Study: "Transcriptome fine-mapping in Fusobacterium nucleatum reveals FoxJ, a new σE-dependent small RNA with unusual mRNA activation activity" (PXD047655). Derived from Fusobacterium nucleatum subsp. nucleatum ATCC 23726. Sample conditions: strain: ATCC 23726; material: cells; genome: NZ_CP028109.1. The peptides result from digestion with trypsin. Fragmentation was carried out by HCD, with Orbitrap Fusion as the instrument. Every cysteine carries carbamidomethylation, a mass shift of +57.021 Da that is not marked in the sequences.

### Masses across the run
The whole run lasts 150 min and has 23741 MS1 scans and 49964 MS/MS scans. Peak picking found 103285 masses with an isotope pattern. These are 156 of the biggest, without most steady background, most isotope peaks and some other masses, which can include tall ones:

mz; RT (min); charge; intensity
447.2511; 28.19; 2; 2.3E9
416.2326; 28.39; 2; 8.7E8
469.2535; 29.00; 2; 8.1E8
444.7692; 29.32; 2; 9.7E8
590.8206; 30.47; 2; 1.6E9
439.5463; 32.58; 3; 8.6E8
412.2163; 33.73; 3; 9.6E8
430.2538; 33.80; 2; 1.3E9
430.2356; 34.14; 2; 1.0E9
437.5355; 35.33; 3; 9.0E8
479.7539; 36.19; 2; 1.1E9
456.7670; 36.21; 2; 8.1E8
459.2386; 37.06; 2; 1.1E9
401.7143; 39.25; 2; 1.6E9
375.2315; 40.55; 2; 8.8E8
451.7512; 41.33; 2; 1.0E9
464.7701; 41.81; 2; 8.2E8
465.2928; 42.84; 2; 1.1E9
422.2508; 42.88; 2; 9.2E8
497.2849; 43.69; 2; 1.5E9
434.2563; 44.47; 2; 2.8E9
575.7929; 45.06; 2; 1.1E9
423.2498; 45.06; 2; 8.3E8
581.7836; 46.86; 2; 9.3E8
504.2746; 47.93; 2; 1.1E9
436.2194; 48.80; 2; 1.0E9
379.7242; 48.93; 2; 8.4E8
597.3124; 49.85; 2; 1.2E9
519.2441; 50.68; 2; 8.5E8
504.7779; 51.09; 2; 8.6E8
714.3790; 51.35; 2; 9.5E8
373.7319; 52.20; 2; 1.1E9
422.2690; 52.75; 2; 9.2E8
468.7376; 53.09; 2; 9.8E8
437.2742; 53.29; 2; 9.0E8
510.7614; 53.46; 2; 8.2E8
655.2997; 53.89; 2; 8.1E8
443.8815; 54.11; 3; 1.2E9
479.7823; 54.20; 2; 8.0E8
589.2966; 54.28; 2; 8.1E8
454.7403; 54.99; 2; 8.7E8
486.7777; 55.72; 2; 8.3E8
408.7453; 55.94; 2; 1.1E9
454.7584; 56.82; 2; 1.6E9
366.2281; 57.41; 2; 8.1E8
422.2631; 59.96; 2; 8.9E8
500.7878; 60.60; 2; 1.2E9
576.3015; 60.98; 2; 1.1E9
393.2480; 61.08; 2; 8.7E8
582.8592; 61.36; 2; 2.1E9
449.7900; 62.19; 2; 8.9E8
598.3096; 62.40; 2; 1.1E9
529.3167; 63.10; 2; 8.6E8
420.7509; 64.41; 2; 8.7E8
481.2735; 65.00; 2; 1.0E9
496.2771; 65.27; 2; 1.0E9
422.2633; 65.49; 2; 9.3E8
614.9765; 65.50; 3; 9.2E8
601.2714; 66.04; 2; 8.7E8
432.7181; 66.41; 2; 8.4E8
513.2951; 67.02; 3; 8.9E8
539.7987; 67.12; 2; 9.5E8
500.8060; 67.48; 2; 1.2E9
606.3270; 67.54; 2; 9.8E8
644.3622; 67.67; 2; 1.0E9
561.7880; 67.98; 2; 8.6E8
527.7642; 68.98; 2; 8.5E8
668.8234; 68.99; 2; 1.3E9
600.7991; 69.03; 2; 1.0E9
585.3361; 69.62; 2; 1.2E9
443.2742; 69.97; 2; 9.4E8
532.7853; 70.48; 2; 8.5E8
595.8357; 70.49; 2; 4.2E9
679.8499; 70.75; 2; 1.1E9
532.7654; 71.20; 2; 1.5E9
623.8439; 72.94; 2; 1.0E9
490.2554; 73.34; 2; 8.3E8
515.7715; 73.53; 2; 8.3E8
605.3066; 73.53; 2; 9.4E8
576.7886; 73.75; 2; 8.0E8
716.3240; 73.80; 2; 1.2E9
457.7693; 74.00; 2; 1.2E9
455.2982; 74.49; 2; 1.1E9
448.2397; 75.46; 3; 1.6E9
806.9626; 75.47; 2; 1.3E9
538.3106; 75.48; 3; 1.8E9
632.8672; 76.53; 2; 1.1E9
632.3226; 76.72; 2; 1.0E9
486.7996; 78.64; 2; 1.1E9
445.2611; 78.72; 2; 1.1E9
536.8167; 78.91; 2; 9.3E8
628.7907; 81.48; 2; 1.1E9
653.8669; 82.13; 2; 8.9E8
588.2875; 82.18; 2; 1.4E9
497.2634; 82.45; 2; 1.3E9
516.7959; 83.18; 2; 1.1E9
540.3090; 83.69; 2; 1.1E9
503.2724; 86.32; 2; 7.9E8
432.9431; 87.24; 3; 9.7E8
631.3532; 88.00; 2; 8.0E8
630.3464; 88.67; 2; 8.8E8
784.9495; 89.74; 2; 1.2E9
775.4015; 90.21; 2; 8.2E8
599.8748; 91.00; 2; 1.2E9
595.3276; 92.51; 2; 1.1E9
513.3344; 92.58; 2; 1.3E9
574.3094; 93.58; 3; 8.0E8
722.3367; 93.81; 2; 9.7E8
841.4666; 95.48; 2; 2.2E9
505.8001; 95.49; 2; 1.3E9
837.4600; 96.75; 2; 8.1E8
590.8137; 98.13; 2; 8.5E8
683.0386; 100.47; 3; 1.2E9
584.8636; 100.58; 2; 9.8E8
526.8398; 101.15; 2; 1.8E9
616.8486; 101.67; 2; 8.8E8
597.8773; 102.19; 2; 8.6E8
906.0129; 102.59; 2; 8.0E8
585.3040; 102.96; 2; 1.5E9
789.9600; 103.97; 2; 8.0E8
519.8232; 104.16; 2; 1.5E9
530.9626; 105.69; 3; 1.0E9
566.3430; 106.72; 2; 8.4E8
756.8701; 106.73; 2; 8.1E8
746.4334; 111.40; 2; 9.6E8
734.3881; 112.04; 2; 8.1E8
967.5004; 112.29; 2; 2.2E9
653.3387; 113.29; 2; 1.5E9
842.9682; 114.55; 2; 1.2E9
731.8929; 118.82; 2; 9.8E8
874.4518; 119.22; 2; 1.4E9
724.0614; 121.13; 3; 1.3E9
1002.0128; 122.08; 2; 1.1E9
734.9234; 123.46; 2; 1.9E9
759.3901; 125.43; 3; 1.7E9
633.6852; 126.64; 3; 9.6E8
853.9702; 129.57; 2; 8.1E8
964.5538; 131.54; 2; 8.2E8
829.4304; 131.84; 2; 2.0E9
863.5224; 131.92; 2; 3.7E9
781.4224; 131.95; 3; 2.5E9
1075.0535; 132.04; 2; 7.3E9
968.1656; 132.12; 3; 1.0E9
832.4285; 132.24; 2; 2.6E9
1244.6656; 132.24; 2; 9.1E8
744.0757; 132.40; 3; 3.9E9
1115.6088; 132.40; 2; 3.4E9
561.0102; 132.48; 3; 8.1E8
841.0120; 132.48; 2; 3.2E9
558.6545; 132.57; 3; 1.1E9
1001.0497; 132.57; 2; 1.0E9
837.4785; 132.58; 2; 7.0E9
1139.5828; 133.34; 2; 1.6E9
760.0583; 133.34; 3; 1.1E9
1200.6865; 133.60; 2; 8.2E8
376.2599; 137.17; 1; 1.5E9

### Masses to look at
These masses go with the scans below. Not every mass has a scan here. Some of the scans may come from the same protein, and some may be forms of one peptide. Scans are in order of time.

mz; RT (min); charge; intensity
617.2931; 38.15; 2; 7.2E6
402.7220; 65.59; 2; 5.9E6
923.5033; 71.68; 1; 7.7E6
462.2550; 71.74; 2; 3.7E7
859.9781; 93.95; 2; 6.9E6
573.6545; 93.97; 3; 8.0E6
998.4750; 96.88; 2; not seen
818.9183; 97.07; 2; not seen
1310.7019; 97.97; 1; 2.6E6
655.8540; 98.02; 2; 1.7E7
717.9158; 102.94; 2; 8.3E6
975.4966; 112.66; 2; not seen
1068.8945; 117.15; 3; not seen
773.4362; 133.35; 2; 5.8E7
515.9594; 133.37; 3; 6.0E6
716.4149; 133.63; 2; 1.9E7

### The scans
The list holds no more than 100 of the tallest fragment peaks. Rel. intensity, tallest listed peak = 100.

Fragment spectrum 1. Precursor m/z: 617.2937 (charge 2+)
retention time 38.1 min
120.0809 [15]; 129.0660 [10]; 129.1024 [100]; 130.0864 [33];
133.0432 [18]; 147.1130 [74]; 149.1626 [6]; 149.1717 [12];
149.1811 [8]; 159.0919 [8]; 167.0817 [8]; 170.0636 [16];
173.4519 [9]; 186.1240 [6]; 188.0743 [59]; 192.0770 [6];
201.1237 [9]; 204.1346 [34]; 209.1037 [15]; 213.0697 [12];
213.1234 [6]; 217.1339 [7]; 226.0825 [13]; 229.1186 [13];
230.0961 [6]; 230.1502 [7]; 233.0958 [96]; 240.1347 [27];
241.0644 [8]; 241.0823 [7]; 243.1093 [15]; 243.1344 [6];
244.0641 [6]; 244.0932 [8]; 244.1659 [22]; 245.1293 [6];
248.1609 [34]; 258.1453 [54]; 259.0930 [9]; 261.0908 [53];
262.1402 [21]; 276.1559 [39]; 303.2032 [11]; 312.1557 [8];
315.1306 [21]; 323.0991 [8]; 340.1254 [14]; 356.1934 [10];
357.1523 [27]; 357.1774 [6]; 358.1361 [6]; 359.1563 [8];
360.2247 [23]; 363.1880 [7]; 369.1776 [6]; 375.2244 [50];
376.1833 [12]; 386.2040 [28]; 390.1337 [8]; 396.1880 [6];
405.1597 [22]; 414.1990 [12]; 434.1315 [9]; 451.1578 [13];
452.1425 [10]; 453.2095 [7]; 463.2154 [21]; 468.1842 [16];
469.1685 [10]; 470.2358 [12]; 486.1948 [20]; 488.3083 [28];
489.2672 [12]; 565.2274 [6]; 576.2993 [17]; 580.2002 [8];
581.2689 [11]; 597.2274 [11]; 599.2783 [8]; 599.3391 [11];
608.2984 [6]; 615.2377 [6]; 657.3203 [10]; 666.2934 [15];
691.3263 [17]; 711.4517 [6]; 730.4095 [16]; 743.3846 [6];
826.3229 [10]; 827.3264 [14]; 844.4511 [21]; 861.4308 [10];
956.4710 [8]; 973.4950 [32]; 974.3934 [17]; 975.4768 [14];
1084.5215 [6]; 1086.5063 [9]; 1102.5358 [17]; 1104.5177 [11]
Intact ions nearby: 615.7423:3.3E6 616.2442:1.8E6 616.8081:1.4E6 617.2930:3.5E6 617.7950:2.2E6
Fragment matches: 147.1130 (y1); 276.1559 (y2); 375.2244 (y3); 488.3083 (y4); 730.4095 (y6); 844.4511 (y7); 973.4950 (y8); 1102.5358 (y9); 261.0908 (b2); 390.1337 (b3); 129.1024 (y1-H2O); 130.0864 (y1-NH3); 258.1453 (y2-H2O); 599.3391 (y5-NH3); 956.4710 (y8-NH3); 1084.5215 (y9-H2O); 233.0958 (a2); 340.1254 (int(ENN-H2O)); 356.1934 (int(NQI)); 357.1523 (int(NNQ)); 358.1361 (int(ENN)); 470.2358 (int(NNQI)); 486.1948 (int(ENNQ))
Candidate: MEENNQIVEK (confident, 99%)
Likely co-fragmented peptide: CPFCSSEDTK (2+), giving 248.1609 (y2); 363.1880 (y3); 405.1597 (b3); 666.2934 (y6); 826.3229 (y7)

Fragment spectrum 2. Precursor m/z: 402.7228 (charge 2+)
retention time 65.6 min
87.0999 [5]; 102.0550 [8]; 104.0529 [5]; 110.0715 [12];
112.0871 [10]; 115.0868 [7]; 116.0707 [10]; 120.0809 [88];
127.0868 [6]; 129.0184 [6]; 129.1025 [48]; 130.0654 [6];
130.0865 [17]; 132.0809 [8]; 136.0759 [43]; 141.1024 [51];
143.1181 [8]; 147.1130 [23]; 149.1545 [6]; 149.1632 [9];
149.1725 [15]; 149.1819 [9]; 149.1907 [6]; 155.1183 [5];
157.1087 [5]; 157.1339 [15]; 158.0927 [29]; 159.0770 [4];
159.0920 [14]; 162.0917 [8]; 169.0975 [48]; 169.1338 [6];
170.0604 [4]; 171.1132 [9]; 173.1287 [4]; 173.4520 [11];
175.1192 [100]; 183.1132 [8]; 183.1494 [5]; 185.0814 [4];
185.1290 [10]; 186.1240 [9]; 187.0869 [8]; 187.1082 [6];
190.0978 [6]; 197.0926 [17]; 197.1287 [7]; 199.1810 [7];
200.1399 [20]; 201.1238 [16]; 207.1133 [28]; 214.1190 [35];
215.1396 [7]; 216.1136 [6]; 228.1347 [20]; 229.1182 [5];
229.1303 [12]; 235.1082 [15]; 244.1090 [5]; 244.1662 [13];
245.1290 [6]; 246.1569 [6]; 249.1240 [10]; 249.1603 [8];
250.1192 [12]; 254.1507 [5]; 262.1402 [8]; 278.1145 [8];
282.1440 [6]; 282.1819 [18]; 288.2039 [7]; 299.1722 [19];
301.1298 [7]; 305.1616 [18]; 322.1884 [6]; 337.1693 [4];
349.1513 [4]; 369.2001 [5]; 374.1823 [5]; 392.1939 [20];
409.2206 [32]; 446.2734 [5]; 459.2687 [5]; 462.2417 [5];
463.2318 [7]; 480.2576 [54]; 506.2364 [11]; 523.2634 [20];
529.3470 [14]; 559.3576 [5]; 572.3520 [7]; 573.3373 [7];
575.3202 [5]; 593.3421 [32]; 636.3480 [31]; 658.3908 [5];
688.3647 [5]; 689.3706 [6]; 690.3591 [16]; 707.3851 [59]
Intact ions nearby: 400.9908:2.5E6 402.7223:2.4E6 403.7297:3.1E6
Fragment matches: 175.1192 (y1); 246.1569 (y2); 409.2206 (y3); 523.2634 (y4); 636.3480 (y5); 707.3851 (y6); 169.0975 (b2); 282.1819 (b3); 157.1087 (y1-H2O); 158.0927 (y1-NH3); 229.1303 (y2-NH3); 392.1939 (y3-NH3); 506.2364 (y4-NH3); 690.3591 (y6-NH3); 141.1024 (a2); 299.1722 (int(AIN)); 349.1513 (int(NYA)); 112.0871 (imm(R-NH3)); 136.0759 (imm(Y))
Candidate: PAINYAR (confident, 99%)

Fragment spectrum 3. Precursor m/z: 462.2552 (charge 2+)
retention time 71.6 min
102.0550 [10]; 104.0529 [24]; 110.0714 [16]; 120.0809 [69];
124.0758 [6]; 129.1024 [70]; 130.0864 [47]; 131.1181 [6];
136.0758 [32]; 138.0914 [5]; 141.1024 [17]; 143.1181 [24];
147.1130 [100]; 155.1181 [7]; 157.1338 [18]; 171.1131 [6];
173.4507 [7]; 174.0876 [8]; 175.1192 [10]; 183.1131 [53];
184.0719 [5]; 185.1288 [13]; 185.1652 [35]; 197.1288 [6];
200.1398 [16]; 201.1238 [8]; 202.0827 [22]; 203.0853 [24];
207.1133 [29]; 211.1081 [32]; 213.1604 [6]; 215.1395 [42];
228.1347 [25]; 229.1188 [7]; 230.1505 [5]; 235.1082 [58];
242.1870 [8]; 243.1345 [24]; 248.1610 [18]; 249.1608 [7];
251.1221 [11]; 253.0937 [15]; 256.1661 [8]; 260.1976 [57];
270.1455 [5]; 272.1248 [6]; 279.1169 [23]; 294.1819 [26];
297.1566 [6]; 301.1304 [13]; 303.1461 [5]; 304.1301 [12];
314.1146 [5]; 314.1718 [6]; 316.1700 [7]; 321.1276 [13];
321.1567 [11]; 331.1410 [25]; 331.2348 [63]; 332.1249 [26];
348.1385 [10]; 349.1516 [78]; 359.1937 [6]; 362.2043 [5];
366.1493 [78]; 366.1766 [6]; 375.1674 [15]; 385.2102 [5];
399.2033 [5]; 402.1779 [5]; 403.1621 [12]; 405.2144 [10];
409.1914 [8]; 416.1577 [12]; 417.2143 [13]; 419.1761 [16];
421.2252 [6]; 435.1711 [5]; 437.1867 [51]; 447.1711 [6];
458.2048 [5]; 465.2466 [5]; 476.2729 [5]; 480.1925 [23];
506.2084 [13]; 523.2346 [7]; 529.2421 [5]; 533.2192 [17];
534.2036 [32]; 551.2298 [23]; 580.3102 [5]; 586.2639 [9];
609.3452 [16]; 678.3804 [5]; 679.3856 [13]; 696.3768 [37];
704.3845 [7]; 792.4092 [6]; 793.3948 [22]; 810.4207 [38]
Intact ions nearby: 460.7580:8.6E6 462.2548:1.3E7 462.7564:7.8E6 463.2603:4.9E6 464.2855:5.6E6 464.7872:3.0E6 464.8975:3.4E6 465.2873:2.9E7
Fragment matches: 147.1130 (y1); 260.1976 (y2); 331.2348 (y3); 609.3452 (y5); 696.3768 (y6); 810.4207 (y7); 228.1347 (b2); 129.1024 (y1-H2O); 130.0864 (y1-NH3); 242.1870 (y2-H2O); 792.4092 (y7-H2O); 793.3948 (y7-NH3); 211.1081 (b2-NH3); 297.1566 (b3-H2O); 200.1398 (a2); 316.1700 (int(MAI)); 331.1410 (int(NSF-H2O)); 348.1385 (int(SFM-H2O)); 349.1516 (int(NSF)); 366.1493 (int(SFM)); 437.1867 (int(SFMA)); 480.1925 (int(NSFM)); 104.0529 (imm(M)); 120.0809 (imm(F))
Candidate: INSFMAIK (confident, 99%)

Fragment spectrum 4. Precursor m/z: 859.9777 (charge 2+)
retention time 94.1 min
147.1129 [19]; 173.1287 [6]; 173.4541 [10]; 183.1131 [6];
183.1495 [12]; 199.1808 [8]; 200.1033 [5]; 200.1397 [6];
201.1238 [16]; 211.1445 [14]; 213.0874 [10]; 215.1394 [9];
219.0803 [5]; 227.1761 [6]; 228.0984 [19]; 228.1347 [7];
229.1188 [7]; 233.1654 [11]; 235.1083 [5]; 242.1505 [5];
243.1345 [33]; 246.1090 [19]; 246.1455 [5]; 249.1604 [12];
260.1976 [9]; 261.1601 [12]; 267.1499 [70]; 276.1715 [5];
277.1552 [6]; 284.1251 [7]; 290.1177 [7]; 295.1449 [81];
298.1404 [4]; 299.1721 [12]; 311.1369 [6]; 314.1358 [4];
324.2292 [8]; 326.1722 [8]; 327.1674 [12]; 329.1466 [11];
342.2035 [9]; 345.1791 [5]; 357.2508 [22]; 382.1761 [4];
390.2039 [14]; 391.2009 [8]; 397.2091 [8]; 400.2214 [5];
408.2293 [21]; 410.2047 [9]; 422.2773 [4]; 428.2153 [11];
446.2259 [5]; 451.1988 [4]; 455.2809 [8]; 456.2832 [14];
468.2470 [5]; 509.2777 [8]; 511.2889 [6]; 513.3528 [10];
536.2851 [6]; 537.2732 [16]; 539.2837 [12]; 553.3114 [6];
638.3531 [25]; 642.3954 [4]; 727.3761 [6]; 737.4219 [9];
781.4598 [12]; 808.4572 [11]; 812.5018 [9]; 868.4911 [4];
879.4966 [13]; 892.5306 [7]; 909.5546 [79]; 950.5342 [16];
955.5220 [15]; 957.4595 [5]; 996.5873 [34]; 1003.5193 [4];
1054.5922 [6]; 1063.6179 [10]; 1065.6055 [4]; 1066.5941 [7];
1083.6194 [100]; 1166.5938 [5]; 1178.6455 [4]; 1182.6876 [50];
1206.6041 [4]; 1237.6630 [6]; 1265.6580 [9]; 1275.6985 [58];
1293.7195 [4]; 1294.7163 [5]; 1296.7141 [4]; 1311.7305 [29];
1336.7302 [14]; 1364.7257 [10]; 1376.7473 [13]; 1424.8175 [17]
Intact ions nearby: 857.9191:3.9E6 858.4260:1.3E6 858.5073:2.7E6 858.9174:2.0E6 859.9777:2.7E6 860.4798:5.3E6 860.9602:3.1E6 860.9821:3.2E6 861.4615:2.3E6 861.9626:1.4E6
Fragment matches: 147.1129 (y1); 260.1976 (y2); 357.2508 (y3); 513.3528 (y4); 642.3954 (y5); 812.5018 (y7); 909.5546 (y8); 455.2809 (y8^2); 996.5873 (y9); 1083.6194 (y10); 1182.6876 (y11); 1311.7305 (y12); 1424.8175 (y13); 295.1449 (b2); 408.2293 (b3); 537.2732 (b4); 1206.6041 (b11); 892.5306 (y8-NH3); 1065.6055 (y10-H2O); 1066.5941 (y10-NH3); 1293.7195 (y12-H2O); 267.1499 (a2); 509.2777 (a4); 183.1495 (int(PL-CO)); 201.1238 (int(EV-CO)); 211.1445 (int(PL)); 215.1394 (int(LE-CO)); 229.1188 (int(EV)); 233.1654 (int(FL-CO)); 243.1345 (int(LE)); 261.1601 (int(FL)); 329.1466 (int(SSPG)); 342.2035 (int(LEV)); 390.2039 (int(FLE)); 397.2091 (int(PGLE)); 553.3114 (int(PGLER)); 1294.7163 (y12-H2O 13C)
Candidate: FFLEVSSPGLERPLK (confident, 99%)
Likely co-fragmented peptide: SGTVTPDIAAAVSEFKK (2+), giving 246.1090 (b3); 345.1791 (b4); 422.2773 (y3); 446.2259 (b5); 638.3531 (y5); 737.4219 (y6); 808.4572 (y7); 879.4966 (y8); 950.5342 (y9); 1063.6179 (y10); 1178.6455 (y11); 1275.6985 (y12); 1376.7473 (y13)

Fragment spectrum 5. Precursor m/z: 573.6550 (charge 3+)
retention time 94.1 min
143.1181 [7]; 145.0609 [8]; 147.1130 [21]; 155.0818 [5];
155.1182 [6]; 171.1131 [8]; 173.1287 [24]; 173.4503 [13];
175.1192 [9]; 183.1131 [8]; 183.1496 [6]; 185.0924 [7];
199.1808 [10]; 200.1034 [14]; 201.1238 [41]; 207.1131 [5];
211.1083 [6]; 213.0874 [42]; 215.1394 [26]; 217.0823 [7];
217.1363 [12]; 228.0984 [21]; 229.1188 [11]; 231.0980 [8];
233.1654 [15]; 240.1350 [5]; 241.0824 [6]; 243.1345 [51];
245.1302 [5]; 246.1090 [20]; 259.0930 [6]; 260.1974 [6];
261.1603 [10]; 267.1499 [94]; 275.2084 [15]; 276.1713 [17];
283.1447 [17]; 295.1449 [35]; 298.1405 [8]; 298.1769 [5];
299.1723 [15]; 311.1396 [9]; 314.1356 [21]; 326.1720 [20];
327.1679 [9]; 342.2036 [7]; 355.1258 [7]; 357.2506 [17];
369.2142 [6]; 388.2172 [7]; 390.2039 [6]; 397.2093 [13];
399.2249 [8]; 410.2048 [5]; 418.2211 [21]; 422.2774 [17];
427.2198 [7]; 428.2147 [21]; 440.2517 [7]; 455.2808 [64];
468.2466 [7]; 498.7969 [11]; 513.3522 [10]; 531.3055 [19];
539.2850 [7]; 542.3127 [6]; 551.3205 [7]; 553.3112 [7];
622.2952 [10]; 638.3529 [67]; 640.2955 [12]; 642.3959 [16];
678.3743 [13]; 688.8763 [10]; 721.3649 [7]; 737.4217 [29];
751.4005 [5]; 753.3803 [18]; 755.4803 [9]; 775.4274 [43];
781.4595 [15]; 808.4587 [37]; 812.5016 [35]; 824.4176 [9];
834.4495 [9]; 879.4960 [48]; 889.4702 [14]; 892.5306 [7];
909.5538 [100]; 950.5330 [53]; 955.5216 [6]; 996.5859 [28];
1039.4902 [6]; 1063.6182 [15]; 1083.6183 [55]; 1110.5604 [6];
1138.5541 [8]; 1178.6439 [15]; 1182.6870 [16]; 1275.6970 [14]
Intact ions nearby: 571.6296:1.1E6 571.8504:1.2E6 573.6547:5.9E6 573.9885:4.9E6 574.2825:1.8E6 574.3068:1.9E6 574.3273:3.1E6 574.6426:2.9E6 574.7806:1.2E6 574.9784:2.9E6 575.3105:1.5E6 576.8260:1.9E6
Same neutral mass as scan 4, at another charge and at about the same time. Recurring here: that scan's y4, y5, y7, y8, y8^2, y9, y10 and y11.
Fragment matches: 147.1130 (y1); 260.1974 (y2); 357.2506 (y3); 513.3522 (y4); 642.3959 (y5); 755.4803 (y6); 812.5016 (y7); 909.5538 (y8); 455.2808 (y8^2); 996.5859 (y9); 498.7969 (y9^2); 1083.6183 (y10); 542.3127 (y10^2); 1182.6870 (y11); 295.1449 (b2); 892.5306 (y8-NH3); 267.1499 (a2); 342.2036 (int(LEV)); 390.2039 (int(FLE)); 397.2093 (int(PGLE)); 553.3112 (int(PGLER))
Candidate: FFLEVSSPGLERPLK (confident, 99%)

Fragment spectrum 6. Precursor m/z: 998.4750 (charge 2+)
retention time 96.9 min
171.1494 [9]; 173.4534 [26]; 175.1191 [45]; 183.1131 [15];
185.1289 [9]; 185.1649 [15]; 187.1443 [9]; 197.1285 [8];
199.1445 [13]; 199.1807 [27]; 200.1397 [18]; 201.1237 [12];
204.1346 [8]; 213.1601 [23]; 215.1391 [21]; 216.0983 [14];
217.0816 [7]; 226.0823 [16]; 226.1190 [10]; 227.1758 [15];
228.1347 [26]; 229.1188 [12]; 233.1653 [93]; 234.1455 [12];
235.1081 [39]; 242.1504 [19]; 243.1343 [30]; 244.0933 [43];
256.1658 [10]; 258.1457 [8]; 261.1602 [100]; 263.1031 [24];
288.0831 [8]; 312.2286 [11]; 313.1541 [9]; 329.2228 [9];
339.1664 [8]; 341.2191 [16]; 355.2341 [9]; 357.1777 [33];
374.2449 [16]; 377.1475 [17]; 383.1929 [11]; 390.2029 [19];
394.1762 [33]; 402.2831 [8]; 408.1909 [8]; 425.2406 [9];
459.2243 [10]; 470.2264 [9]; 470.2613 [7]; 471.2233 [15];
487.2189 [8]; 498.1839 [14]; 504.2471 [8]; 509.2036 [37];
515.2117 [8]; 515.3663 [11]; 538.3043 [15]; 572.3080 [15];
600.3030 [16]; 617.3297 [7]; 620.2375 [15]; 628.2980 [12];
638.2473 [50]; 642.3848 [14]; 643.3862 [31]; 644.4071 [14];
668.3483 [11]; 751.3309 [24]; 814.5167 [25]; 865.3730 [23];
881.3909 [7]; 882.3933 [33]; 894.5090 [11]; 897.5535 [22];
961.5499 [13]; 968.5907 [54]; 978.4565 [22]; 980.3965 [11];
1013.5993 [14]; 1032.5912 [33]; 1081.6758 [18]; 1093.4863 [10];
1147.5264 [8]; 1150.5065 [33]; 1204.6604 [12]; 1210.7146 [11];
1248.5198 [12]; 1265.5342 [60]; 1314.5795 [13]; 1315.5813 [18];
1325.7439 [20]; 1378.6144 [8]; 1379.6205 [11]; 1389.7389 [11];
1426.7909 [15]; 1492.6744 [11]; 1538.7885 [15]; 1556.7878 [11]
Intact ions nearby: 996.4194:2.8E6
Fragment matches: 234.1455 (y2); 394.1762 (y3); 509.2036 (y4); 638.2473 (y5); 751.3309 (y6); 865.3730 (y7); 978.4565 (y8); 1093.4863 (y9); 1150.5065 (y10); 1265.5342 (y11); 1378.6144 (y12); 1492.6744 (y13); 261.1602 (b2); 374.2449 (b3); 617.3297 (b5); 377.1475 (y3-NH3); 620.2375 (y5-H2O); 600.3030 (b5-NH3); 233.1653 (a2); 288.0831 (int(N[Deamidated]GD)); 339.1664 (int(IEN-H2O)); 341.2191 (int(LNI)); 357.1777 (int(IEN)); 390.2029 (int(FIE)); 470.2613 (int(IENL)); 504.2471 (int(FIEN)); 1379.6205 (y12 13C)
Candidate: IFIENLN[Deamidated]GDLNIEDCSK selected as M+1 (probable, 90%)

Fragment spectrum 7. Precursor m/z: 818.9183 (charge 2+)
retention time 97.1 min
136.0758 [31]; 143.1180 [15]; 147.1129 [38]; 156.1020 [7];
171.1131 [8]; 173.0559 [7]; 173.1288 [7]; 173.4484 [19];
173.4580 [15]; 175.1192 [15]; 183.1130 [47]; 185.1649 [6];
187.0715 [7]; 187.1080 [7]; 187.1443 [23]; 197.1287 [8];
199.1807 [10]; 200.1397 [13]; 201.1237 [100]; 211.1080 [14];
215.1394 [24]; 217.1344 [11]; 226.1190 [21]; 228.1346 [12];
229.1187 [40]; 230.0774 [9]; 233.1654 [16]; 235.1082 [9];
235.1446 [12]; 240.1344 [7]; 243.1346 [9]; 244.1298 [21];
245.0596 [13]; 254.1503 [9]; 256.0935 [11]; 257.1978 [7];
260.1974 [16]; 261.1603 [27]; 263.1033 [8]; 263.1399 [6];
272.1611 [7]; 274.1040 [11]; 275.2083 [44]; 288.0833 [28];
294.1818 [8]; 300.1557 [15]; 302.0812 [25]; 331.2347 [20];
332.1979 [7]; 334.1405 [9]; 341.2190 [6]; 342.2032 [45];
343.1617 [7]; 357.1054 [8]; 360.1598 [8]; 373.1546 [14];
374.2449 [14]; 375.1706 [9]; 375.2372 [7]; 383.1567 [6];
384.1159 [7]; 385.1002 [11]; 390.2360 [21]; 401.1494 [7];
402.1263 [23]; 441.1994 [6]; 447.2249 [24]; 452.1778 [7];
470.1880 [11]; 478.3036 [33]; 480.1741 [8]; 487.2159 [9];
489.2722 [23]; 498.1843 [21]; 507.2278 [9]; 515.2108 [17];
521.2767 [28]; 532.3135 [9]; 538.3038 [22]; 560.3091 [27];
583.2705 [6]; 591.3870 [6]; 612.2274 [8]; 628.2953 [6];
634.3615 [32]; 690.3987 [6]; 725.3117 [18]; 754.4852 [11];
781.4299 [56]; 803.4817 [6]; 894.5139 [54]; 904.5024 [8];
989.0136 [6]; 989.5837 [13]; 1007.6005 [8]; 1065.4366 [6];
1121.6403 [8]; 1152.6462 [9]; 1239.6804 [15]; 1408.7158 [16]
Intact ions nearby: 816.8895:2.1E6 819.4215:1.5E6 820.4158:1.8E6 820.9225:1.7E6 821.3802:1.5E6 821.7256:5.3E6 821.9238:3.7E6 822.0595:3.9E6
Fragment matches: 147.1129 (y1); 275.2083 (y2); 390.2360 (y3); 521.2767 (y4); 634.3615 (y5); 781.4299 (y6); 894.5139 (y7); 1007.6005 (y8); 1121.6403 (y9); 1408.7158 (y12); 229.1187 (b2); 257.1978 (y2-H2O); 989.5837 (y8-H2O); 211.1080 (b2-H2O); 383.1567 (b4-H2O); 498.1843 (b5-H2O); 612.2274 (b6-H2O); 725.3117 (b7-H2O); 201.1237 (a2); 288.0833 (int(N[Deamidated]GD)); 341.2190 (int(NII)); 343.1617 (int(DNI)); 360.1598 (int(LMD)); 374.2449 (int(IIF)); 375.1706 (int(MDK)); 402.1263 (int(N[Deamidated]GDN)); 507.2278 (int(FLMD))
Candidate: EVN[Deamidated]GDNIIFLMDKK (probable, 85%)

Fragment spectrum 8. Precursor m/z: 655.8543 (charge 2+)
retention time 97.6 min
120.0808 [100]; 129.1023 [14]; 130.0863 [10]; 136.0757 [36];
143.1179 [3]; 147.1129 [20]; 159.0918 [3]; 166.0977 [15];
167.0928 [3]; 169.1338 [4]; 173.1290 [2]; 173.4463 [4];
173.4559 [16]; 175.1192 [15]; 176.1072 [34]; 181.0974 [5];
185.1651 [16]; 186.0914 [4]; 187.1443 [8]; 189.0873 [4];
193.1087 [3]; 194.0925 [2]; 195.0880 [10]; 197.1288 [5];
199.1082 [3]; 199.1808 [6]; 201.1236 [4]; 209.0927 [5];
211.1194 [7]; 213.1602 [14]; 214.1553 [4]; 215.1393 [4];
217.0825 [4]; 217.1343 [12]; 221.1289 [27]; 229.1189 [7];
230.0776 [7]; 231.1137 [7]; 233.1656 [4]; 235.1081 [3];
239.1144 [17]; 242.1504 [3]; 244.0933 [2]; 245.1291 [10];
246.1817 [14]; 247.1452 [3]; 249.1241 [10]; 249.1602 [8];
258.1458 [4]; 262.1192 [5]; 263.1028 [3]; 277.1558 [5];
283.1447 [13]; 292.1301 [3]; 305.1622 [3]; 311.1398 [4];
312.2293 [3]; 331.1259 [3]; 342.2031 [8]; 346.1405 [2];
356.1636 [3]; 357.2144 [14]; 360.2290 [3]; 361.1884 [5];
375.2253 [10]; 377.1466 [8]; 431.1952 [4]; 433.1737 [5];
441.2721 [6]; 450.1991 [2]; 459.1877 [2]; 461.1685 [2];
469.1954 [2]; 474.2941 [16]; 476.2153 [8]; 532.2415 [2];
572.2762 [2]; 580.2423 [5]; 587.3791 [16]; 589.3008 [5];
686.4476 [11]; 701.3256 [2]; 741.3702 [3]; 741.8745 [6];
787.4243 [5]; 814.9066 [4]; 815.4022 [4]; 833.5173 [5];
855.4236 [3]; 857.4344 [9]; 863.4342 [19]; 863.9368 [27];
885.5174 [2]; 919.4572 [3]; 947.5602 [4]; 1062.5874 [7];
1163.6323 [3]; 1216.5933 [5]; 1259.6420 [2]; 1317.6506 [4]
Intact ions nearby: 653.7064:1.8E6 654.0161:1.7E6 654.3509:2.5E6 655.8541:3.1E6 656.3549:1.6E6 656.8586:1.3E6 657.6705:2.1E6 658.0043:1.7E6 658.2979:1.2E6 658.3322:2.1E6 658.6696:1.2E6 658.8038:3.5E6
Fragment matches: 147.1129 (y1); 246.1817 (y2); 375.2253 (y3); 474.2941 (y4); 587.3791 (y5); 686.4476 (y6); 833.5173 (y7); 947.5602 (y8); 1062.5874 (y9); 1163.6323 (y10); 249.1241 (b2); 129.1023 (y1-H2O); 130.0863 (y1-NH3); 357.2144 (y3-H2O); 231.1137 (b2-H2O); 346.1405 (b3-H2O); 461.1685 (b4-NH3); 919.4572 (b8-NH3); 221.1289 (a2); 312.2293 (int(VLV)); 331.1259 (int(TDN)); 342.2031 (int(LVE)); 360.2290 (int(FVL)); 361.1884 (int(NFV)); 377.1466 (int(DNF)); 441.2721 (int(VLVE)); 476.2153 (int(DNFV)); 120.0808 (imm(F))
Candidate: FTDNFVLVEVK (confident, 99%)

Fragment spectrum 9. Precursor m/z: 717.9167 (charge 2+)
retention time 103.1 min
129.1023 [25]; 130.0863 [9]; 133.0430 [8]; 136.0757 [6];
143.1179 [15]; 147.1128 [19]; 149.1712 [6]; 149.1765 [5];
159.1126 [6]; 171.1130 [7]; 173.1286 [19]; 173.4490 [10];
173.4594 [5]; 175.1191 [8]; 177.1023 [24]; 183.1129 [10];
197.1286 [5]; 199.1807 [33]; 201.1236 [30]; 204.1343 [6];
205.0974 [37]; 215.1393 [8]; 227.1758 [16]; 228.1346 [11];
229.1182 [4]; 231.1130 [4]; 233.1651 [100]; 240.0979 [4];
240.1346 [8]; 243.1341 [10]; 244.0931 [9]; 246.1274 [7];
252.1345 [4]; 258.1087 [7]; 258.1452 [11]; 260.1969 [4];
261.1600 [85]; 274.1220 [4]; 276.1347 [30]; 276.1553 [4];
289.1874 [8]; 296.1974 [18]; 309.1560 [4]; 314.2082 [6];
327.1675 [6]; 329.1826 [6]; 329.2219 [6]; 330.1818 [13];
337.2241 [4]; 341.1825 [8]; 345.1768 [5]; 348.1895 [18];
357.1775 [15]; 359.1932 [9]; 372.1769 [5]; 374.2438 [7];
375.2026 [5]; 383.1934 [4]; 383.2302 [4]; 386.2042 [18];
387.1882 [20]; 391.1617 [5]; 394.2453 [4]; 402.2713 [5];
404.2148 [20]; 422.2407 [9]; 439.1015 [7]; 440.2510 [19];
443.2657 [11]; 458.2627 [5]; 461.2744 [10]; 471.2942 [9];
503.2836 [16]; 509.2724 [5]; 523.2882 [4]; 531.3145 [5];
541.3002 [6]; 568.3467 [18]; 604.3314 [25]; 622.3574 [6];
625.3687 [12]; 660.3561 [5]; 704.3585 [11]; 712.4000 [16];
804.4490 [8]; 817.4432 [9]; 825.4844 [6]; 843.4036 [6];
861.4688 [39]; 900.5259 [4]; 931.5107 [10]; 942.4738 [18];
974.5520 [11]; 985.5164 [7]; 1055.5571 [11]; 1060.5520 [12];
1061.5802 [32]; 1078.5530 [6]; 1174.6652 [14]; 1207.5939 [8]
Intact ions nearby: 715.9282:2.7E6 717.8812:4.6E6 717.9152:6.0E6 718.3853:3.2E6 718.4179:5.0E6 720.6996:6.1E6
Fragment matches: 147.1128 (y1); 276.1553 (y2); 404.2148 (y3); 503.2836 (y4); 604.3314 (y5); 804.4490 (y7); 861.4688 (y8); 974.5520 (y9); 1061.5802 (y10); 1174.6652 (y11); 261.1600 (b2); 374.2438 (b3); 461.2744 (b4); 129.1023 (y1-H2O); 130.0863 (y1-NH3); 258.1452 (y2-H2O); 386.2042 (y3-H2O); 387.1882 (y3-NH3); 443.2657 (b4-H2O); 233.1651 (a2); 296.1974 (int(ISL-H2O)); 314.2082 (int(ISL)); 329.1826 (int(TVQ)); 345.1768 (int(SLGS)); 357.1775 (int(VQE)); 359.1932 (int(GSIT))
Candidate: IFISLGSITVQEK (confident, 99%)
Likely co-fragmented peptide: ILENFLNEISNK (2+), giving 227.1758 (b2); 348.1895 (y3); 704.3585 (y6); 817.4432 (y7); 1078.5530 (y9); 1207.5939 (y10)

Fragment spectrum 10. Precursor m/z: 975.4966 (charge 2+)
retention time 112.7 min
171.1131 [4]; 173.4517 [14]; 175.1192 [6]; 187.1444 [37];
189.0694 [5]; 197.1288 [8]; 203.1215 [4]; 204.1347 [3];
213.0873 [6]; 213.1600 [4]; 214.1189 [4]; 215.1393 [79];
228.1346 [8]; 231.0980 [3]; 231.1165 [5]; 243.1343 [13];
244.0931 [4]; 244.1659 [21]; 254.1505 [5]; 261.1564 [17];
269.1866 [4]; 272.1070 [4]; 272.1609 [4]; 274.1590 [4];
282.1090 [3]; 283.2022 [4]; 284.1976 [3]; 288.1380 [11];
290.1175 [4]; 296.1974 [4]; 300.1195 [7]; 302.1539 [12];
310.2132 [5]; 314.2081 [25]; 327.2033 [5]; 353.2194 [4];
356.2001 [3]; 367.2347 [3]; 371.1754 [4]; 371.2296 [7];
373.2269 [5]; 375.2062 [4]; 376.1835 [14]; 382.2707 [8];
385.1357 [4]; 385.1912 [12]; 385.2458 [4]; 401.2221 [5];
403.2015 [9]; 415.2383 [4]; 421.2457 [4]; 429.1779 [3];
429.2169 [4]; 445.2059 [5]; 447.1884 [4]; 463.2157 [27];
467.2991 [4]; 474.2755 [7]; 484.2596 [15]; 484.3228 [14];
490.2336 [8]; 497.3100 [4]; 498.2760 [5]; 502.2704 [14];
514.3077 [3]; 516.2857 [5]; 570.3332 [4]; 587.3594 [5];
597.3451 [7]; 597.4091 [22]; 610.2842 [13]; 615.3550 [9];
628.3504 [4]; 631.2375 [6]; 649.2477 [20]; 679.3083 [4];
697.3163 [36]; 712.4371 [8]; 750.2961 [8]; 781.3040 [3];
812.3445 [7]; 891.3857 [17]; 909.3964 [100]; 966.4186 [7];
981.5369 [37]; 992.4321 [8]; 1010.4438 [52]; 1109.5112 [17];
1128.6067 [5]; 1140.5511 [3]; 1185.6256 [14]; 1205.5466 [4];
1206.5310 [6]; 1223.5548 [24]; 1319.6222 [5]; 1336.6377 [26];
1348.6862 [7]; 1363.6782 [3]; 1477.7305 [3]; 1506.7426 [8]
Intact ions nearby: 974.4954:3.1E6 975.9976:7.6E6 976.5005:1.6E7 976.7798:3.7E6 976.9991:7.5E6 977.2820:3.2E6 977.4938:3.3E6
Fragment matches: no ion series assigned
Candidate: not identified

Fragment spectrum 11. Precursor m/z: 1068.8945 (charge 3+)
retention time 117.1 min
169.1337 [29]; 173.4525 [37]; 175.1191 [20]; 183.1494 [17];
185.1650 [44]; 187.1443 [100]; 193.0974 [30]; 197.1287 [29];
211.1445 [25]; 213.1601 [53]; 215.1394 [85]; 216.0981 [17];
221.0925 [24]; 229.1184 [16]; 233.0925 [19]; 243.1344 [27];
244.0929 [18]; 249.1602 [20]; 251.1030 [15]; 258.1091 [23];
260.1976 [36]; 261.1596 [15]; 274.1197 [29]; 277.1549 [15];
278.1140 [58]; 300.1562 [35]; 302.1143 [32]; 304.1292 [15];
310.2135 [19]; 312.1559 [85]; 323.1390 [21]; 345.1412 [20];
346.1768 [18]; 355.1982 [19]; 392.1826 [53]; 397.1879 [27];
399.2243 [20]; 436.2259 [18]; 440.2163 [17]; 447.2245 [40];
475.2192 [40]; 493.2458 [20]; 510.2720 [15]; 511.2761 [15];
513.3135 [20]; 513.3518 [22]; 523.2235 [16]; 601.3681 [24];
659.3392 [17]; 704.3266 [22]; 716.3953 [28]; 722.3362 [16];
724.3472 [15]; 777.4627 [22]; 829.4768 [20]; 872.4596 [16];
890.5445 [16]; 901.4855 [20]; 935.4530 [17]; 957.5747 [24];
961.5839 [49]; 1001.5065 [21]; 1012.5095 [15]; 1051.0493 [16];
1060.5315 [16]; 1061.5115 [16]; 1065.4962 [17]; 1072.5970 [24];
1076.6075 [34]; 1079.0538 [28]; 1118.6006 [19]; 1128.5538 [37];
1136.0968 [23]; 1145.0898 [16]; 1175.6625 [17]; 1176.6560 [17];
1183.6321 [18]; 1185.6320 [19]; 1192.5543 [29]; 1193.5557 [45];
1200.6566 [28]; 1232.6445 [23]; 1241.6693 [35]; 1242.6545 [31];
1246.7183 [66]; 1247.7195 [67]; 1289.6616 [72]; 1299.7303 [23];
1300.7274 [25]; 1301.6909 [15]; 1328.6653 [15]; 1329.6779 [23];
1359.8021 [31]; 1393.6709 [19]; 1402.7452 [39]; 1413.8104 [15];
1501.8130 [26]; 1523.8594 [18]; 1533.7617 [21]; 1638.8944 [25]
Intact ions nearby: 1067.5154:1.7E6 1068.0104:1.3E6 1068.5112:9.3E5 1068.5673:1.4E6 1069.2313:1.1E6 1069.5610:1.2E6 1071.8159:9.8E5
Fragment matches: 260.1976 (y2); 187.1443 (y3^2); 601.3681 (y5); 716.3953 (y6); 829.4768 (y7); 957.5747 (y8); 1072.5970 (y9); 1200.6566 (y10); 1299.7303 (y11); 1079.0538 (y19^2); 1241.6693 (y22^2); 215.1394 (b2); 722.3362 (b7); 1183.6321 (y10-NH3); 1523.8594 (y13-H2O); 197.1287 (b2-H2O); 447.2245 (b4-H2O); 704.3266 (b7-H2O); 216.0981 (int(SAG)); 258.1091 (int(AGE)); 300.1562 (int(GEI)); 345.1412 (int(TNE)); 399.2243 (int(GEIV)); 1300.7274 (y11 13C)
Candidate: TLYSAGEIVLGVDTNEELVQDKIDNNILK selected as M+1 (possible, 55%); TLYSAGEIVLGVDTN[Deamidated]EELVQDKIDNNILK (unlikely, 30%)

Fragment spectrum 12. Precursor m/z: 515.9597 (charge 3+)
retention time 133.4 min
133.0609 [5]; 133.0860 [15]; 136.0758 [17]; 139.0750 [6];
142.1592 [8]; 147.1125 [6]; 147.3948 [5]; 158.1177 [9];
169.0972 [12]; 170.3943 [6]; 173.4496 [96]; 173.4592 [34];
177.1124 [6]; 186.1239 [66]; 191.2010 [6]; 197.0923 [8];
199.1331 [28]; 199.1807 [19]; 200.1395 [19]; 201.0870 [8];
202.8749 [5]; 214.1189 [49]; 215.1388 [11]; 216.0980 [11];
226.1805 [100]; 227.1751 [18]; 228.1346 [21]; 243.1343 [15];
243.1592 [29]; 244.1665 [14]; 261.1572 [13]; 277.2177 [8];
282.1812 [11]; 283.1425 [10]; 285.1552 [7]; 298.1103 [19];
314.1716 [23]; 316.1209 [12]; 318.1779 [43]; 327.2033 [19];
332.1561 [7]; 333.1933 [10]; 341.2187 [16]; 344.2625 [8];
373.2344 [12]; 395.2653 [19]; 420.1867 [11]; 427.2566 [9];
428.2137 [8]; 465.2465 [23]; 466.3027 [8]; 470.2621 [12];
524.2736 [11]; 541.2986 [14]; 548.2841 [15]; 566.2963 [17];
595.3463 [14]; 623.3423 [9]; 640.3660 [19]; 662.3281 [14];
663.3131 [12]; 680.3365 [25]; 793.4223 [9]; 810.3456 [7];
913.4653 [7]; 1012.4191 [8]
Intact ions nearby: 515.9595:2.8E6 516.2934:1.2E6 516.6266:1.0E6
Fragment matches: 133.0609 (y1); 261.1572 (y2); 318.1779 (y3); 465.2465 (y4); 566.2963 (y5); 680.3365 (y6); 793.4223 (y7); 214.1189 (b2); 327.2033 (b3); 640.3660 (b6); 548.2841 (y5-H2O); 662.3281 (y6-H2O); 663.3131 (y6-NH3); 332.1561 (y6-NH3^2); 197.0923 (b2-NH3); 623.3423 (b6-NH3); 186.1239 (a2); 314.1716 (int(LEA)); 333.1933 (int(FGK)); 341.2187 (int(NLL)); 420.1867 (int(NTFG)); 427.2566 (int(LLEA)); 470.2621 (int(NLLE))
Candidate: VNLLEAIINTFGKN (confident, 99%)

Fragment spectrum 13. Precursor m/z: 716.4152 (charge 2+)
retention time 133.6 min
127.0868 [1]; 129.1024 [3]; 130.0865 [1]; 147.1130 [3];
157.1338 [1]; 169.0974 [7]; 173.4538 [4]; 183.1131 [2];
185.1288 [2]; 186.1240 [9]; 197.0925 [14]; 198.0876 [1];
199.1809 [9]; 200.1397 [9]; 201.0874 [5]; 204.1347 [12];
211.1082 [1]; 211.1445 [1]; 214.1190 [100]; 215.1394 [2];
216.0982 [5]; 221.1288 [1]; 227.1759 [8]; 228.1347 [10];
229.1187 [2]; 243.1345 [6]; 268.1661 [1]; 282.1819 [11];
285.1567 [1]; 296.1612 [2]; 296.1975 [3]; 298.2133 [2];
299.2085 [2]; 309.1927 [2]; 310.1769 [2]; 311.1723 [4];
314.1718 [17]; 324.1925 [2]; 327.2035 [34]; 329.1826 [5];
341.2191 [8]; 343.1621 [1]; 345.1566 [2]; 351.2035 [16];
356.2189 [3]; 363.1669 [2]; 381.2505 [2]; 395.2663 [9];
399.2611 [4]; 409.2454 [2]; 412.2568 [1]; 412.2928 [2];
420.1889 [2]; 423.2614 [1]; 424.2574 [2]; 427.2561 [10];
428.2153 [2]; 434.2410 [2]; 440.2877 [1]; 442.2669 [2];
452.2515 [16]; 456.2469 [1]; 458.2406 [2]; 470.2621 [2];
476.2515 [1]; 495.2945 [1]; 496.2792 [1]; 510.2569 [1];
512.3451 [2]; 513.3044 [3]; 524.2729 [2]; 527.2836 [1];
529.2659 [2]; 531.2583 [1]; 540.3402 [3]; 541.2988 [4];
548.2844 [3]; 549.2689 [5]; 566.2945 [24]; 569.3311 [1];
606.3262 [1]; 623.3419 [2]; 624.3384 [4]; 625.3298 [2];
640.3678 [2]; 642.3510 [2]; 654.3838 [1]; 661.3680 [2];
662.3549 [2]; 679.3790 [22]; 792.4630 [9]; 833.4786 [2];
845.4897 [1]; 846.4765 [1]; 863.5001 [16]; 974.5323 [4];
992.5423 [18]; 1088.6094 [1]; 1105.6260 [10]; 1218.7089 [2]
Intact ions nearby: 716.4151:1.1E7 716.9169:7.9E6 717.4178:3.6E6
Compared with scan 12, this peptide measures about 114.04 Da lighter. Shared peaks include that scan's b2, b3 and b6. Shifted by that mass: scan 12's y2 to 147.1130 (y1 here), y3 to 204.1347 (y2 here), y4 to 351.2035 (y3 here), y5 to 452.2515 (y4 here), y6 to 566.2945 (y5 here).
Fragment matches: 147.1130 (y1); 204.1347 (y2); 351.2035 (y3); 452.2515 (y4); 566.2945 (y5); 679.3790 (y6); 792.4630 (y7); 863.5001 (y8); 992.5423 (y9); 1105.6260 (y10); 1218.7089 (y11); 214.1190 (b2); 327.2035 (b3); 440.2877 (b4); 569.3311 (b5); 640.3678 (b6); 129.1024 (y1-H2O); 130.0865 (y1-NH3); 434.2410 (y4-H2O); 548.2844 (y5-H2O); 549.2689 (y5-NH3); 661.3680 (y6-H2O); 662.3549 (y6-NH3); 845.4897 (y8-H2O); 846.4765 (y8-NH3); 974.5323 (y9-H2O); 1088.6094 (y10-NH3); 197.0925 (b2-NH3); 309.1927 (b3-H2O); 310.1769 (b3-NH3); 423.2614 (b4-NH3); 623.3419 (b6-NH3); 186.1240 (a2); 299.2085 (a3); 412.2928 (a4); 157.1338 (int(AI-CO)); 185.1288 (int(AI)); 198.0876 (int(NT-H2O)); 199.1809 (int(LL-CO)); 200.1397 (int(NL-CO)); 201.0874 (int(EA)); 215.1394 (int(LE-CO)); 216.0982 (int(NT)); 227.1759 (int(LL)); 228.1347 (int(NL)); 243.1345 (int(LE)); 296.1612 (int(LEA-H2O)); 298.2133 (int(AII)); 311.1723 (int(INT-H2O)); 314.1718 (int(LEA)); 329.1826 (int(INT)); 341.2191 (int(NLL)); 345.1566 (int(NTF-H2O)); 356.2189 (int(LLE)); 363.1669 (int(NTF)); 412.2568 (int(AIIN)); 420.1889 (int(NTFG)); 427.2561 (int(LLEA)); 442.2669 (int(IINT)); 470.2621 (int(NLLE)); 476.2515 (int(INTF))
Candidate: VNLLEAIINTFGK (confident, 99%)

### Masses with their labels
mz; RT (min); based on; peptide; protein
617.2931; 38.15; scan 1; MEENNQIVEK; rimP
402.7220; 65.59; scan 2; PAINYAR; Uncharacterized protein (D5RA36)
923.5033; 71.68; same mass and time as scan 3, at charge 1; INSFMAIK; Uncharacterized protein (D5RA36)
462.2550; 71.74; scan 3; INSFMAIK; Uncharacterized protein (D5RA36)
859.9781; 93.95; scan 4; FFLEVSSPGLERPLK; rimP
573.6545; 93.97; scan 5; FFLEVSSPGLERPLK; rimP
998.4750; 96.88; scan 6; IFIENLN[Deamidated]GDLNIEDCSK selected as M+1; rimP
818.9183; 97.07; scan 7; EVN[Deamidated]GDNIIFLMDKK; rimP
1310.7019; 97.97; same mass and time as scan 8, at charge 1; FTDNFVLVEVK; ktrA
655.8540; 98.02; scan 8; FTDNFVLVEVK; ktrA
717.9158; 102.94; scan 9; IFISLGSITVQEK; Uncharacterized protein (D5RA36)
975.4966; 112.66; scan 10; unassigned; -
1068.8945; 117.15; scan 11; TLYSAGEIVLGVDTNEELVQDKIDNNILK selected as M+1 (uncertain); ktrA
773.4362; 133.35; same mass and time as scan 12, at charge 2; VNLLEAIINTFGKN; Uncharacterized protein (D5RA36)
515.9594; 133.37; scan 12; VNLLEAIINTFGKN; Uncharacterized protein (D5RA36)
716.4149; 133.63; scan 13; VNLLEAIINTFGK; Uncharacterized protein (D5RA36)

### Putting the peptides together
- Scans 1, 4, 5, 6 and 7: 4 peptides of Ribosome maturation factor RimP (rimP, Q8RHJ4). These scans cover residues 1-10, 42-58, 75-89 and 122-135 of its 156 residues.
- Scans 2, 3, 9, 12 and 13: 5 peptides of Uncharacterized protein (HMPREF0397_0071, D5RA36). These scans cover residues 115-122, 134-140, 219-231 and 248-261 of its 261 residues.
- Scans 8 and 11: 2 peptides of TrkA N-terminal domain protein (ktrA, D5RFL6). These scans cover residues 19-47 and 143-153 of its 218 residues.